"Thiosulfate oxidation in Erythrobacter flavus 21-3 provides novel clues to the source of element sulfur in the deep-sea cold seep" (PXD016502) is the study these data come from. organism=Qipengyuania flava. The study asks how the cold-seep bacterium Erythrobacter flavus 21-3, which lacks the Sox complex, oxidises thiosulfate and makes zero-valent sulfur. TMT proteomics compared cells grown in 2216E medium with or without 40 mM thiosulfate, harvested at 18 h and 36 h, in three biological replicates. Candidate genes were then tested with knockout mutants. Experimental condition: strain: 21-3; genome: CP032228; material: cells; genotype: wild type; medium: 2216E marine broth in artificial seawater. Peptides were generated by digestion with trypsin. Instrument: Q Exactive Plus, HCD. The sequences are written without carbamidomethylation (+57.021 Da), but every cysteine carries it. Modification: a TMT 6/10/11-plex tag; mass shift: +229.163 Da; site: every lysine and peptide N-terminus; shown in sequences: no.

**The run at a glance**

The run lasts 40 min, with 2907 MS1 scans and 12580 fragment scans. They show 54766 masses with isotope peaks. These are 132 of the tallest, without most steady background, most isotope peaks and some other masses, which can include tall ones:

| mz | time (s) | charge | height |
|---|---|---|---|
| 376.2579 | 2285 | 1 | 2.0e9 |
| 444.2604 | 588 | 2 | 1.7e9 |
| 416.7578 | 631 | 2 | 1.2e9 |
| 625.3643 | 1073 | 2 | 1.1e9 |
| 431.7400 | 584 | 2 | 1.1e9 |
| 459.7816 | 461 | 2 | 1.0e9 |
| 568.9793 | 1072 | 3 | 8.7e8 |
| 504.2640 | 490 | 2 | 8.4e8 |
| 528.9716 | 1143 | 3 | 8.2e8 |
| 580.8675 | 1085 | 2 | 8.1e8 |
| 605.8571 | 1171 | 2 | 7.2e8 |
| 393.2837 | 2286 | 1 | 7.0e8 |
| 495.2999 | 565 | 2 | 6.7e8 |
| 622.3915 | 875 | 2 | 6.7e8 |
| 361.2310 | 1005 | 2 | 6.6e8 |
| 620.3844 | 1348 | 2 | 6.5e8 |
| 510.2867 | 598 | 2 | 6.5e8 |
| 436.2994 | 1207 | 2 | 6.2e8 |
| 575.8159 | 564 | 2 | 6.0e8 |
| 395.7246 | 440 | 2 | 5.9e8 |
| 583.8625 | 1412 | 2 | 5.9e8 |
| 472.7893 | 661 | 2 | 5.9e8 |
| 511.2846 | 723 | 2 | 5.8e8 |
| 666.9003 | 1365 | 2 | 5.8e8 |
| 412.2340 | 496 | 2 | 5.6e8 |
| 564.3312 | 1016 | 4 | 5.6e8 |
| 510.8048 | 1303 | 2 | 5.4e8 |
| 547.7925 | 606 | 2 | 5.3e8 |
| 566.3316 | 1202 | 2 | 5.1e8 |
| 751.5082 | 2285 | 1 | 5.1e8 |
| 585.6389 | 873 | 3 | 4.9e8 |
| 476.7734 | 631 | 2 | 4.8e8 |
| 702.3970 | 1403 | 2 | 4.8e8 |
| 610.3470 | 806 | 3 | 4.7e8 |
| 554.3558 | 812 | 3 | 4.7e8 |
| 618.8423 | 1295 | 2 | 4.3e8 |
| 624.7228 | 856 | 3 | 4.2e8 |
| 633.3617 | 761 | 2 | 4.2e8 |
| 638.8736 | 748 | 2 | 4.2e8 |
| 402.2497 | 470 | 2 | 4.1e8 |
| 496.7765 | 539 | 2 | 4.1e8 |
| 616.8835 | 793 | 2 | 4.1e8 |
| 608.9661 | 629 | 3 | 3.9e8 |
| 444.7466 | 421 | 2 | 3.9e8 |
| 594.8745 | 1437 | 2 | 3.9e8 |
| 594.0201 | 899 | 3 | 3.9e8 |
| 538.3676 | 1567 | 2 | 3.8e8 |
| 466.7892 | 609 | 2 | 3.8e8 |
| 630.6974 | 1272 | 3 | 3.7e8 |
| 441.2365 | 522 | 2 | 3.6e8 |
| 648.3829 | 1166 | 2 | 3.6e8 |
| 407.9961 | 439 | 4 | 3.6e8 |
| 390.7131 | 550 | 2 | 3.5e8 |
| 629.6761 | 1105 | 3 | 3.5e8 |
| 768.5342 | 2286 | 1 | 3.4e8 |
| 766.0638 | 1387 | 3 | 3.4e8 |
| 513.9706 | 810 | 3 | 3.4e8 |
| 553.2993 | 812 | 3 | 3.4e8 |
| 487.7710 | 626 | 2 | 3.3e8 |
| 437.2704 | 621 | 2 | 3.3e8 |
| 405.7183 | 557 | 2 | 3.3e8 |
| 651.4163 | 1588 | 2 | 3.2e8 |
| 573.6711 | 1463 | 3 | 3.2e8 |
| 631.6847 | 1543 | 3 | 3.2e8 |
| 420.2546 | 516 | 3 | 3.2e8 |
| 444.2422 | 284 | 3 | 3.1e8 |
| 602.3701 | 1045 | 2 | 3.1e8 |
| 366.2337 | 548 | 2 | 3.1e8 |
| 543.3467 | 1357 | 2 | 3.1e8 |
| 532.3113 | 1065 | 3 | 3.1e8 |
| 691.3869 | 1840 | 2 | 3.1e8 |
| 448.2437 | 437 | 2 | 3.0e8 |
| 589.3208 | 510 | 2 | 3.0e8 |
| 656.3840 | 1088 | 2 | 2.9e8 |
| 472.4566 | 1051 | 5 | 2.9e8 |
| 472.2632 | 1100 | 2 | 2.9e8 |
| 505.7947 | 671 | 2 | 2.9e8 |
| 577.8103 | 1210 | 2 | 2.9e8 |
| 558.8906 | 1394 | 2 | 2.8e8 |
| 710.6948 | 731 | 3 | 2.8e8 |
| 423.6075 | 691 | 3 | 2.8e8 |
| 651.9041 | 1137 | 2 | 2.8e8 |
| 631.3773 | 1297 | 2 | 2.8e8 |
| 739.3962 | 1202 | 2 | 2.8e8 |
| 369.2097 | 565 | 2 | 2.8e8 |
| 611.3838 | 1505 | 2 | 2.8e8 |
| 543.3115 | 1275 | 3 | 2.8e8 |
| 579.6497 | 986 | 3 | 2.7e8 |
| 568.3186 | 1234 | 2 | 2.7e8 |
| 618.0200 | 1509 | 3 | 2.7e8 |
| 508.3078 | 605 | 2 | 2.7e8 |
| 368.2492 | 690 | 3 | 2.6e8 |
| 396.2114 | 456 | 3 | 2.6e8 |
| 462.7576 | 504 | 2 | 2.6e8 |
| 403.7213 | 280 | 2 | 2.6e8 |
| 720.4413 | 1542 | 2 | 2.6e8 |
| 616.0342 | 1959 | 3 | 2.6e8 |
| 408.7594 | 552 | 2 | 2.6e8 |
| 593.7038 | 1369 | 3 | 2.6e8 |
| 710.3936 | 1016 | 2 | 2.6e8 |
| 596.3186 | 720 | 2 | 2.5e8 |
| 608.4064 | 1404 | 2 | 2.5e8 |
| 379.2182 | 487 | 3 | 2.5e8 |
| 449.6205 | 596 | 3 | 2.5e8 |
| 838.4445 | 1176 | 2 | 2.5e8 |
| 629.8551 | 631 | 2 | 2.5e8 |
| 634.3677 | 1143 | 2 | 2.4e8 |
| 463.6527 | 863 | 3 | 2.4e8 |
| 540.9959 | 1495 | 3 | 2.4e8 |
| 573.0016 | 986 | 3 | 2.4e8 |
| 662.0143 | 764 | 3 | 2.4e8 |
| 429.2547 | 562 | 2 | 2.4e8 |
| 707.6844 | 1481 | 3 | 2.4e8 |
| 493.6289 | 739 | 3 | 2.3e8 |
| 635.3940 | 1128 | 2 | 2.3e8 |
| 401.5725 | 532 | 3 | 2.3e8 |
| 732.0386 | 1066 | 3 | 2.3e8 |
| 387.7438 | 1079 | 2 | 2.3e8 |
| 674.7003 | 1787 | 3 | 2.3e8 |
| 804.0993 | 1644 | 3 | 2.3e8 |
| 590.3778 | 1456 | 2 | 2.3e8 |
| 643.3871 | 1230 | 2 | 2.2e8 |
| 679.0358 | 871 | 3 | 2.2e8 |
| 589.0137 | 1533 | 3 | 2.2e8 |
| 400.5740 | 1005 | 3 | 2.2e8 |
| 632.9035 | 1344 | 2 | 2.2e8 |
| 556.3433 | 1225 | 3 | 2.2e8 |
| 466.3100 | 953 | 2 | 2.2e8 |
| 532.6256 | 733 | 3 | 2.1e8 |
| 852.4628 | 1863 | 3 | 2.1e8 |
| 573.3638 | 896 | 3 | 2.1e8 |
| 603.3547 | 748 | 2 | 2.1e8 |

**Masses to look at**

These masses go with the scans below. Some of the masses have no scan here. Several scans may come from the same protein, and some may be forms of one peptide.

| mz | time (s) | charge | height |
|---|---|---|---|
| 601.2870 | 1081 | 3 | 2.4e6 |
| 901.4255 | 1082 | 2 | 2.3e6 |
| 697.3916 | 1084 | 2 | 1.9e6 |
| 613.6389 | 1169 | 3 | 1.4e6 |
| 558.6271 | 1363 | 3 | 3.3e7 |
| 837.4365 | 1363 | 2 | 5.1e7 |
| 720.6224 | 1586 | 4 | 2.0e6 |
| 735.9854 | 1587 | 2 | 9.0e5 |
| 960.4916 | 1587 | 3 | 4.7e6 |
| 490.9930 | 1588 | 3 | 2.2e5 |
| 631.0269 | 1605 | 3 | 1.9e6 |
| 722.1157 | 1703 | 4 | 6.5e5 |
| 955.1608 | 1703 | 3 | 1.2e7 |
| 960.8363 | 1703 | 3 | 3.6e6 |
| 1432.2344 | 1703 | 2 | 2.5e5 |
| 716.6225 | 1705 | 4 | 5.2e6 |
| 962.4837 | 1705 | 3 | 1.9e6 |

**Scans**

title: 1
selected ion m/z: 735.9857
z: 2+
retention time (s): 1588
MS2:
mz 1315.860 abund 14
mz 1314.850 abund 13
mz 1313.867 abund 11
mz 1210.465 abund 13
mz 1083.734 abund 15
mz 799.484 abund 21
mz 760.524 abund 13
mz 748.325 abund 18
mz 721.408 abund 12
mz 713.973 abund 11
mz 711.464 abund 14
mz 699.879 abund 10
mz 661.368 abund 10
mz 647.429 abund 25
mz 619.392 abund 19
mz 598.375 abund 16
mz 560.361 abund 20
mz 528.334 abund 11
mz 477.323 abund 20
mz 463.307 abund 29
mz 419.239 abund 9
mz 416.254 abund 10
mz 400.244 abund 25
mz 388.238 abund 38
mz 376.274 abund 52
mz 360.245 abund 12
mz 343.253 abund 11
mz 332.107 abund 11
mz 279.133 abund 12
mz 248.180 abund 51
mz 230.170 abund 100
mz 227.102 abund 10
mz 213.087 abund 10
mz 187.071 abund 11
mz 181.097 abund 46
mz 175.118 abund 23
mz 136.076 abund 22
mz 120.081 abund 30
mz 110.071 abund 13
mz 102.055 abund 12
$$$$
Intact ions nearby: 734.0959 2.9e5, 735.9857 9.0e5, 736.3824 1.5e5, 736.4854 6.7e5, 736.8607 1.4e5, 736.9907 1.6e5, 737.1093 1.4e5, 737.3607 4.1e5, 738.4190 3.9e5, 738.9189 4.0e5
Call: GTPILLGITK
How sure: 0.99
Competing matches: none in contention
Fragment ions:
intact tag 230.170
a2 360.245
y1 376.274
b2 388.238
y2 477.323
b4 598.375
y4 647.429
b5 711.464
y5 760.524
y8 1083.734

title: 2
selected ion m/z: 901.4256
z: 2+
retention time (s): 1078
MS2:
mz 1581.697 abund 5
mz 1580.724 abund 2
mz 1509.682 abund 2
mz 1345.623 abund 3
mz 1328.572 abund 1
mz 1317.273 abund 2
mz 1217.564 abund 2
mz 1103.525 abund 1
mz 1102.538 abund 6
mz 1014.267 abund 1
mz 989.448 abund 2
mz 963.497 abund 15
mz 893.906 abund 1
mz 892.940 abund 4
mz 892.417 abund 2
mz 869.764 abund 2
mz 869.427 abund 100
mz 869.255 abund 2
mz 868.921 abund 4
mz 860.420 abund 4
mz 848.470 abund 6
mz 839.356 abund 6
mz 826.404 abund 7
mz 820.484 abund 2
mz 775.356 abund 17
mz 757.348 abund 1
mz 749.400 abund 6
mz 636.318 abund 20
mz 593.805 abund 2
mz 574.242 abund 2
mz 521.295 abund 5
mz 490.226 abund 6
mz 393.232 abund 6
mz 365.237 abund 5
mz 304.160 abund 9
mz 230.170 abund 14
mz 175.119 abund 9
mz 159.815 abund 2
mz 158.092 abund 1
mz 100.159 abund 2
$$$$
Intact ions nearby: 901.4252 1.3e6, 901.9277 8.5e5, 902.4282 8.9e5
Call: YQDLVDGTTM[+15.9949]EER
How sure: 0.99
Competing matches: none in contention
Fragment ions:
y1-NH3 158.092
y1 175.119
intact tag 230.170
y2 304.160
a1 365.237
b1 393.232
b2 521.295
b3 636.318
b4 749.400
y7-CH4SO 775.356
y7 839.356
b5 848.470
precursor-CH4SO^2 869.427
precursor-H2O^2 892.417
b6 963.497
y9-CH4SO 989.448
y10-CH4SO 1102.538
y11-CH4SO 1217.564
y12-CH4SO 1345.623

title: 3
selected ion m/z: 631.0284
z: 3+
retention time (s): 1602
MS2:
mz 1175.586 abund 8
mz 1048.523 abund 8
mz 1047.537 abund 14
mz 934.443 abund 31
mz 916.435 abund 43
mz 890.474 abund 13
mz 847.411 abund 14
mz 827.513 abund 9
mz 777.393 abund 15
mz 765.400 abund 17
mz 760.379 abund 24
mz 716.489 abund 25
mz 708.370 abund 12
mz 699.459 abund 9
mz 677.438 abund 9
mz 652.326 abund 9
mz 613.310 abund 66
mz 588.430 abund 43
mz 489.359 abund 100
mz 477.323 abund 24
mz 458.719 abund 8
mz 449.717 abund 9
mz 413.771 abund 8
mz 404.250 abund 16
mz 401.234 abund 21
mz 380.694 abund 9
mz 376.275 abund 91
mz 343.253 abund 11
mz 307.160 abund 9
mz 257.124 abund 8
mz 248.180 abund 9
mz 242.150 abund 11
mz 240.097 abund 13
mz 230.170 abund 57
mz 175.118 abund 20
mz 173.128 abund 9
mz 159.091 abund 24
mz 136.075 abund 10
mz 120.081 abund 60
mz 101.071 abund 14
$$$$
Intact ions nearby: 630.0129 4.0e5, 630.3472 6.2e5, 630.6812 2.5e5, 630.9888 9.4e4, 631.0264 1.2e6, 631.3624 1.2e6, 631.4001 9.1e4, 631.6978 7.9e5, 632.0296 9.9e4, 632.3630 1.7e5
Call: GNPDFSSLQQVLK
How sure: 0.99
Competing matches: none in contention
Fragment ions:
Q immonium 101.071
F immonium 120.081
intact tag 230.170
internal-LQ 242.150
internal-QQ 257.124
y1 376.275
b2 401.234
y2 489.359
y3 588.430
b4 613.310
y4-NH3 699.459
y4 716.489
b5 760.379
y5-NH3 827.513
b6 847.411
b7-H2O 916.435
b7 934.443
b8 1047.537
b9 1175.586

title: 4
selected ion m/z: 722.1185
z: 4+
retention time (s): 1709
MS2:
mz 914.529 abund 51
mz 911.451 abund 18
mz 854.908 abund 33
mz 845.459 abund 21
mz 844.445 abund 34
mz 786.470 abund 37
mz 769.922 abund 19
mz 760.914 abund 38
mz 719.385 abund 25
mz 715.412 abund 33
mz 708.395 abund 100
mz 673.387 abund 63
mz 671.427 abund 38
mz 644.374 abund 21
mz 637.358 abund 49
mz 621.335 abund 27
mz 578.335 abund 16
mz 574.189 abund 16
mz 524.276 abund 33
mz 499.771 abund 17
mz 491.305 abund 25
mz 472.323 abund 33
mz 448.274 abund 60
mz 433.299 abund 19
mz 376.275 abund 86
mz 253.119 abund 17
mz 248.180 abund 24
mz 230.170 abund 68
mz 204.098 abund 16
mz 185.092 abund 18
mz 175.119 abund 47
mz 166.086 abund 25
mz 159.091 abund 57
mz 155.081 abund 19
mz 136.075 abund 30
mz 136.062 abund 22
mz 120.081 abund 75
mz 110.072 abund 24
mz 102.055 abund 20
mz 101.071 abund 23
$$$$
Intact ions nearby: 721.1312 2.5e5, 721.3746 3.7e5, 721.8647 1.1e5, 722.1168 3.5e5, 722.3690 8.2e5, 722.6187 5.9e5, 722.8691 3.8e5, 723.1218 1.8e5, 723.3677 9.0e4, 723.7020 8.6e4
Call: YMLAPGTTLSVEDGQQVEAGDILAR and a sodium ion in place of a proton (+21.982 Da), position not fixed by the fragments
How sure: 0.40
Competing matches: none in contention
Fragment ions:
Q immonium 101.071
E immonium 102.055
Y immonium 136.075
y1 175.119
intact tag 230.170
y4 472.323
b2 524.276
b3 637.358
y6 644.374
b4 708.395
y7 715.412
y8 844.445
y16^2 854.908
y17^2 911.451

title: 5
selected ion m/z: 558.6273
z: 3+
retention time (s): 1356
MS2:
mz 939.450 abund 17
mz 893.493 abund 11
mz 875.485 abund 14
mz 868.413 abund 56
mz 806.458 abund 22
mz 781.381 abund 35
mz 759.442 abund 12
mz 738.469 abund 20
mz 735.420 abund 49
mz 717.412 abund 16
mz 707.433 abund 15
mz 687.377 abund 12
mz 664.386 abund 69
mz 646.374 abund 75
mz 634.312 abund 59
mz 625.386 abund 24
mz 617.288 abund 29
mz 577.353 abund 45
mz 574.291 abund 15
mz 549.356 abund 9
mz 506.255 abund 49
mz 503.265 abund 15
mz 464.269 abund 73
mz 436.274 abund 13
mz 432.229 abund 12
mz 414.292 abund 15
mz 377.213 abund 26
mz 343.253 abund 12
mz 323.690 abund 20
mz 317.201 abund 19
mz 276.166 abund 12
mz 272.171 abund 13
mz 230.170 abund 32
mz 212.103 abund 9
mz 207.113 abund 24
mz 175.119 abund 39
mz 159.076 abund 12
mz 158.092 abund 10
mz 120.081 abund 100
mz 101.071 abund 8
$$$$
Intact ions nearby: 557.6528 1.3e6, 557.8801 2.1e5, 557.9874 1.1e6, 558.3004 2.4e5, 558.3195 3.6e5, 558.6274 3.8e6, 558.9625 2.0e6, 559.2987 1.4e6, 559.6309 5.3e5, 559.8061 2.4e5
Call: SFISAASFQETTR
How sure: 0.99
Competing matches: none in contention
Fragment ions:
Q immonium 101.071
F immonium 120.081
y1-NH3 158.092
internal-SA 159.076
y1 175.119
intact tag 230.170
y2 276.166
b1 317.201
y3 377.213
a2 436.274
b2 464.269
y4 506.255
a3 549.356
b3 577.353
y5-NH3 617.288
y5 634.312
b4-H2O 646.374
b4 664.386
b5-H2O 717.412
b5 735.420
y6 781.381
b6 806.458
y7 868.413
b7-H2O 875.485
b7 893.493
y8 939.450

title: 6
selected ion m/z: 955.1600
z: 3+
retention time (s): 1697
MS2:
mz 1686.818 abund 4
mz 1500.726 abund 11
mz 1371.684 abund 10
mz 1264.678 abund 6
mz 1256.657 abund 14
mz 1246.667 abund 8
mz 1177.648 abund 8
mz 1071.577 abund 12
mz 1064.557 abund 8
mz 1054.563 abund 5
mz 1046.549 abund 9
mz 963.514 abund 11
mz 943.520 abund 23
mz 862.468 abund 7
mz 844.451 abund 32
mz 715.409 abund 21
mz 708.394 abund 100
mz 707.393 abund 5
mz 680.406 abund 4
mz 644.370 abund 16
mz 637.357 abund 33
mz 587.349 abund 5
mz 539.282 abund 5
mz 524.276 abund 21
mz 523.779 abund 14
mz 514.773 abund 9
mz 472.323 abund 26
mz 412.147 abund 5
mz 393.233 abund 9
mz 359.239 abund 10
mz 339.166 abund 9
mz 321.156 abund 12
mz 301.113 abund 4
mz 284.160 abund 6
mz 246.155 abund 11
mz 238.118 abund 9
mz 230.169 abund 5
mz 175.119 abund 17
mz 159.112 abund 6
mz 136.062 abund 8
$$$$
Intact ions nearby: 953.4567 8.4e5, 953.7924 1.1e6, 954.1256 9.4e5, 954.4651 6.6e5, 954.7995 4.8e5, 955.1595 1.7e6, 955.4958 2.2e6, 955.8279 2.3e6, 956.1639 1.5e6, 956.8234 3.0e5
Call: YMLAPGTTLSVEDGQQVEAGDILAR
How sure: 0.99
Competing matches: none in contention
Fragment ions:
y1 175.119
intact tag 230.169
y2 246.155
internal-DGQ 301.113
y3 359.239
b1 393.233
y4 472.323
b2 524.276
y5 587.349
b3 637.357
y6 644.370
b4 708.394
y7 715.409
y8 844.451
b6 862.468
y9 943.520
b7 963.514
b8-H2O 1046.549
b8 1064.557
y10 1071.577
b9 1177.648
b10-H2O 1246.667
y12 1256.657
b10 1264.678
y13 1371.684
y14 1500.726
y16 1686.818

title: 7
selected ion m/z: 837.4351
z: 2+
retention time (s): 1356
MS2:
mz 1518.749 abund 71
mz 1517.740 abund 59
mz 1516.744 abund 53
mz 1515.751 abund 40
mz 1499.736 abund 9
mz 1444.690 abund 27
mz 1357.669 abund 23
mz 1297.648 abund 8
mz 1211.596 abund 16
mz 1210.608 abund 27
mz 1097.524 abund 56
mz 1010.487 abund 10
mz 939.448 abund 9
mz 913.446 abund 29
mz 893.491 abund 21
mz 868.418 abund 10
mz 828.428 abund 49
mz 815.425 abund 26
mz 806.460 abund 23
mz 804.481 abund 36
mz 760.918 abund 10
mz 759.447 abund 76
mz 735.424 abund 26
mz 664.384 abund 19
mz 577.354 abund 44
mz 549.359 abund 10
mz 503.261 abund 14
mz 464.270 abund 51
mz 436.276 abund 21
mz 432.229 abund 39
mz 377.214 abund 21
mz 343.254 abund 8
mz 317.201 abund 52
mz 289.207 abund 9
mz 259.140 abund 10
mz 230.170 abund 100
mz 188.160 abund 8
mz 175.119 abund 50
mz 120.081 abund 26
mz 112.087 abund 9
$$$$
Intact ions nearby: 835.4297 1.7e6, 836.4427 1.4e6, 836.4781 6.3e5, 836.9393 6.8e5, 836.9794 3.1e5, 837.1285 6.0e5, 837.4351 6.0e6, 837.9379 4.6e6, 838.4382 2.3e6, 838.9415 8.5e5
Same neutral mass as scan 5, in a different charge state and at about the same time. Recurring here: scan 5's b4, b5, b6, b7, y1, y3, y7 and y8.
Call: SFISAASFQETTR
How sure: 0.99
Competing matches: none in contention
Fragment ions:
R-NH3 immonium 112.087
F immonium 120.081
y1 175.119
intact tag 230.170
y2-NH3 259.140
a1 289.207
b1 317.201
y3 377.214
a2 436.276
b2 464.270
a3 549.359
b3 577.354
b4 664.384
b5 735.424
b6 806.460
precursor-H2O^2 828.428
y7 868.418
b7 893.491
y8 939.448
y9 1010.487
y10 1097.524
y11 1210.608
b10 1297.648
y12 1357.669
b12 1499.736

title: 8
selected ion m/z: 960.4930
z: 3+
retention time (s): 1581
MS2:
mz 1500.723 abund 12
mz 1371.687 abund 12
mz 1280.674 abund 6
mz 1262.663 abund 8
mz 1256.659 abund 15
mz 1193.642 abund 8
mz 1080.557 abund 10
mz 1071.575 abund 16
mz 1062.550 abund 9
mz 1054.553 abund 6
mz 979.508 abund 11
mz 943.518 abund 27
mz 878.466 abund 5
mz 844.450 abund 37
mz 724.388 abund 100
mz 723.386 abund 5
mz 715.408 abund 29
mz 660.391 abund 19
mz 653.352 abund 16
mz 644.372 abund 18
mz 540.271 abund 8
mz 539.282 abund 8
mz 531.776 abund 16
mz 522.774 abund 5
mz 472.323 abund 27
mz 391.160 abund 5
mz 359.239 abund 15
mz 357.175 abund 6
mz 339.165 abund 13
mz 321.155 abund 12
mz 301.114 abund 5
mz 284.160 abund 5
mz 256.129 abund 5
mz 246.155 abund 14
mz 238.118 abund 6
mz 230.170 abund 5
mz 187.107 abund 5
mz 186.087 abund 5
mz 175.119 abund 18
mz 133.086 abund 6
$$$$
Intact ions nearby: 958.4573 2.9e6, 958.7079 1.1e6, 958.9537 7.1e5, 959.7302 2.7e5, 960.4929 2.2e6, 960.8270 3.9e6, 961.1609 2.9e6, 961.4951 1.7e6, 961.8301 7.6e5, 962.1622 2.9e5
Relative to scan 6, the neutral mass is about 16.00 Da heavier. Recurring here: that scan's y6, y7, y8, y9, y10, y12, y13 and y14. Shifted by that mass: scan 6's b2 to 540.271, b3 to 653.352, b4 to 724.388, b6 to 878.466, b7 to 979.508.
Call: YM[+15.9949]LAPGTTLSVEDGQQVEAGDILAR
How sure: 0.99
Competing matches: none in contention
Fragment ions:
y1 175.119
internal-GQ 186.087
internal-SV 187.107
intact tag 230.170
internal-PGT-H2O 238.118
y2 246.155
internal-PGT 256.129
internal-DGQ 301.114
internal-QVE-H2O 339.165
internal-QVE 357.175
y3 359.239
y4 472.323
b2 540.271
y6 644.372
b3 653.352
b4-CH4SO 660.391
y7 715.408
b4 724.388
y8 844.450
b6 878.466
y9 943.518
b7 979.508
y10-NH3 1054.553
b8-H2O 1062.550
y10 1071.575
b8 1080.557
b9 1193.642
y12 1256.659
b10-H2O 1262.663
b10 1280.674
y13 1371.687
y14 1500.723

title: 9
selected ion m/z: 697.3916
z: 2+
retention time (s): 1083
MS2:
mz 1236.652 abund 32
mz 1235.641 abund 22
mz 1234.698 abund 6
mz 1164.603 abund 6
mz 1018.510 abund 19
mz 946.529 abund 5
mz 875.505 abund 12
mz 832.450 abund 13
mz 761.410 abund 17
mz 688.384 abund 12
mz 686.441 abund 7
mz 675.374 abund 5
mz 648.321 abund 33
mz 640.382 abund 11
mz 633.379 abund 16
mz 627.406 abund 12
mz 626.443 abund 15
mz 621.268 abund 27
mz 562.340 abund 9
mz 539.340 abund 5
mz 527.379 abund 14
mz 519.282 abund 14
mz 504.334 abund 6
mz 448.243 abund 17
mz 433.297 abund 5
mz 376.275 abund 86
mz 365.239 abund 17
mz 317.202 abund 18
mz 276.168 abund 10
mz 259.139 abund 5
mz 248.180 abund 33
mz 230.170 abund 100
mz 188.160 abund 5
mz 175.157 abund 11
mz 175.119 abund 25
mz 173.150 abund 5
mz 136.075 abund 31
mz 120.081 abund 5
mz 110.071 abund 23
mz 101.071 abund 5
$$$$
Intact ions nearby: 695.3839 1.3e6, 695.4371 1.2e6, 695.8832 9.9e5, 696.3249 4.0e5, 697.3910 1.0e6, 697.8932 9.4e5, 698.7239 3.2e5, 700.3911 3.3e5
Call: SMAEIAADK
How sure: 0.99
Competing matches: none in contention
Fragment ions:
intact tag 230.170
b1 317.202
y1 376.275
b2 448.243
b3 519.282
y3 562.340
y4 633.379
b4 648.321
precursor-H2O^2 688.384
b5 761.410
b6 832.450
y6 875.505
y7 946.529
b8 1018.510

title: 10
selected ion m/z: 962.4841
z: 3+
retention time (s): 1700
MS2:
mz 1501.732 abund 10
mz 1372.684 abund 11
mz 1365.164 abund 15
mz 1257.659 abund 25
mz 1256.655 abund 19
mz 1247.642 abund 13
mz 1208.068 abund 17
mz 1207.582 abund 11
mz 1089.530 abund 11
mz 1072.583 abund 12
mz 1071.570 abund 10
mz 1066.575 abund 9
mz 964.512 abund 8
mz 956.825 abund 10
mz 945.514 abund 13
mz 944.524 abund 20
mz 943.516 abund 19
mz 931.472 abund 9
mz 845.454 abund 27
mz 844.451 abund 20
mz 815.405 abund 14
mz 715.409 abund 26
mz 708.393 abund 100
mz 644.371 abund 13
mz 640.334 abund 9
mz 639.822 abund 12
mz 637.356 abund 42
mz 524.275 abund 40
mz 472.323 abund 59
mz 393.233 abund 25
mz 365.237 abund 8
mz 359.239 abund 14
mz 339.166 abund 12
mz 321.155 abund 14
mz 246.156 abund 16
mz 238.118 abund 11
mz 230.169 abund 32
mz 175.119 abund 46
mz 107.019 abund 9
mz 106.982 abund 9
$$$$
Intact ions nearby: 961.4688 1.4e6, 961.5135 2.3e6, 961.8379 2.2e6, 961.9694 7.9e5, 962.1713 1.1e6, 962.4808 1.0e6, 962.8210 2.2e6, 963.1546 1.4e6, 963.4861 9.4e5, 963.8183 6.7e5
Against scan 6, this peptide measures about 21.97 Da heavier. Shared peaks include scan 6's y3, y4, y6, y7, y8, y9, y10 and y12.
Call: YMLAPGTTLSVEDGQQVEAGDILAR + a sodium ion in place of a proton (+21.982 Da) (site open)
How sure: 0.90
Competing matches: none in contention
Fragment ions:
y1 175.119
intact tag 230.169
y2 246.156
y3 359.239
a1 365.237
b1 393.233
y4 472.323
b2 524.275
b3 637.356
y6 644.371
b4 708.393
y7 715.409
y8 844.451
y9 943.516
y9 13C 944.524
y10 1071.570
y10 13C 1072.583
y21^2 1089.530
y12 1256.655
y12 13C 1257.659

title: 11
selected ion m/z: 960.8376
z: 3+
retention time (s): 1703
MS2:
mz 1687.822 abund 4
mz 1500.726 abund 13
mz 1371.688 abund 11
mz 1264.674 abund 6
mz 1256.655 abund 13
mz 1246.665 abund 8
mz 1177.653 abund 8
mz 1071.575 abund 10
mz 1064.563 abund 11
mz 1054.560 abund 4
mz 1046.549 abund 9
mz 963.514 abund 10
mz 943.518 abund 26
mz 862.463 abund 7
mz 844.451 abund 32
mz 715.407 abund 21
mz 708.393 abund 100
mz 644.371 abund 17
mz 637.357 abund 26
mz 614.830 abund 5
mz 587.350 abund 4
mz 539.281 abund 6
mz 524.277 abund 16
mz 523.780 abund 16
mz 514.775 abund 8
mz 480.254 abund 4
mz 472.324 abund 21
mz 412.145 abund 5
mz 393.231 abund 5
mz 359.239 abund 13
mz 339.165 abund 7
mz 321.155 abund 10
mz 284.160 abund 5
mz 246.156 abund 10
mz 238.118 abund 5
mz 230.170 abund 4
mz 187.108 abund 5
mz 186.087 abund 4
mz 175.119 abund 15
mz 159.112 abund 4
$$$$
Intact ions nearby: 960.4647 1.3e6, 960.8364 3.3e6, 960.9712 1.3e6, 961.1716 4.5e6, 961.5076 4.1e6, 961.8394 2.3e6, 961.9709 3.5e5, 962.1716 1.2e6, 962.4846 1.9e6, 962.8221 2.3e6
Call: YMLAP[+15.9949]GTTLSVEDGQQVEAGDILAR selected as M+1
How sure: 0.90
Competing matches: none in contention
Fragment ions:
internal-SV-CO 159.112
y1 175.119
internal-GQ 186.087
internal-SV 187.108
intact tag 230.170
y2 246.156
y3 359.239
b1 393.231
y4 472.324
b2 524.277
y5 587.350
b3 637.357
y6 644.371
b4 708.393
y7 715.407
y8 844.451
y9 943.518
y10-NH3 1054.560
y10 1071.575
y12 1256.655
y13 1371.688
y14 1500.726

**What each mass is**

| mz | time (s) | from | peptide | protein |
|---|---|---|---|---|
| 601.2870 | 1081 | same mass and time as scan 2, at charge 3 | YQDLVDGTTM[+15.9949]EER | rpoC |
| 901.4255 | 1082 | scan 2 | YQDLVDGTTM[+15.9949]EER | rpoC |
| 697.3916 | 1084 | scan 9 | SMAEIAADK | ligD |
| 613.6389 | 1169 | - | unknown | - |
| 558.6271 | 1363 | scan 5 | SFISAASFQETTR | rpoC |
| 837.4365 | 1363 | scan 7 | SFISAASFQETTR | rpoC |
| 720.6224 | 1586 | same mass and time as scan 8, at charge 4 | YM[+15.9949]LAPGTTLSVEDGQQVEAGDILAR | rpoC |
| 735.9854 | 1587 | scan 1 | GTPILLGITK | rpoC |
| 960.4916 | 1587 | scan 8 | YM[+15.9949]LAPGTTLSVEDGQQVEAGDILAR | rpoC |
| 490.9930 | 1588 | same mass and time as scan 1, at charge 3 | GTPILLGITK | rpoC |
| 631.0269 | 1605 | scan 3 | GNPDFSSLQQVLK | ligD |
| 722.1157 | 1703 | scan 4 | YMLAPGTTLSVEDGQQVEAGDILAR with a sodium ion in place of a proton (+21.982 Da); the site is not settled (only a guess) | rpoC, if the peptide is right |
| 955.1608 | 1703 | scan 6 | YMLAPGTTLSVEDGQQVEAGDILAR | rpoC |
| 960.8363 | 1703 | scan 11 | YMLAP[+15.9949]GTTLSVEDGQQVEAGDILAR selected as M+1 | rpoC |
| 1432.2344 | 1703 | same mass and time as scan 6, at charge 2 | YMLAPGTTLSVEDGQQVEAGDILAR | rpoC |
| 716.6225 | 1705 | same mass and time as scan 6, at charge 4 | YMLAPGTTLSVEDGQQVEAGDILAR | rpoC |
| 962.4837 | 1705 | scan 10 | YMLAPGTTLSVEDGQQVEAGDILAR and a sodium ion in place of a proton (+21.982 Da), position not fixed by the fragments | rpoC |

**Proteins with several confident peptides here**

- Scans 1, 2, 5, 6, 7, 8, 10 and 11: 4 peptides of DNA-directed RNA polymerase subunit beta' (rpoC, A0A3T1CE65, Qipengyuania flava). These scans cover residues 1043-1055, 1100-1124, 1301-1310 and 1317-1329 of its 1442 residues. Scan 4 may belong here too.
- Scans 3 and 9: 2 peptides of DNA ligase (ATP) (ligD, A0A5P6NA45, Qipengyuania flava). These scans cover residues 186-194 and 318-330 of its 840 residues.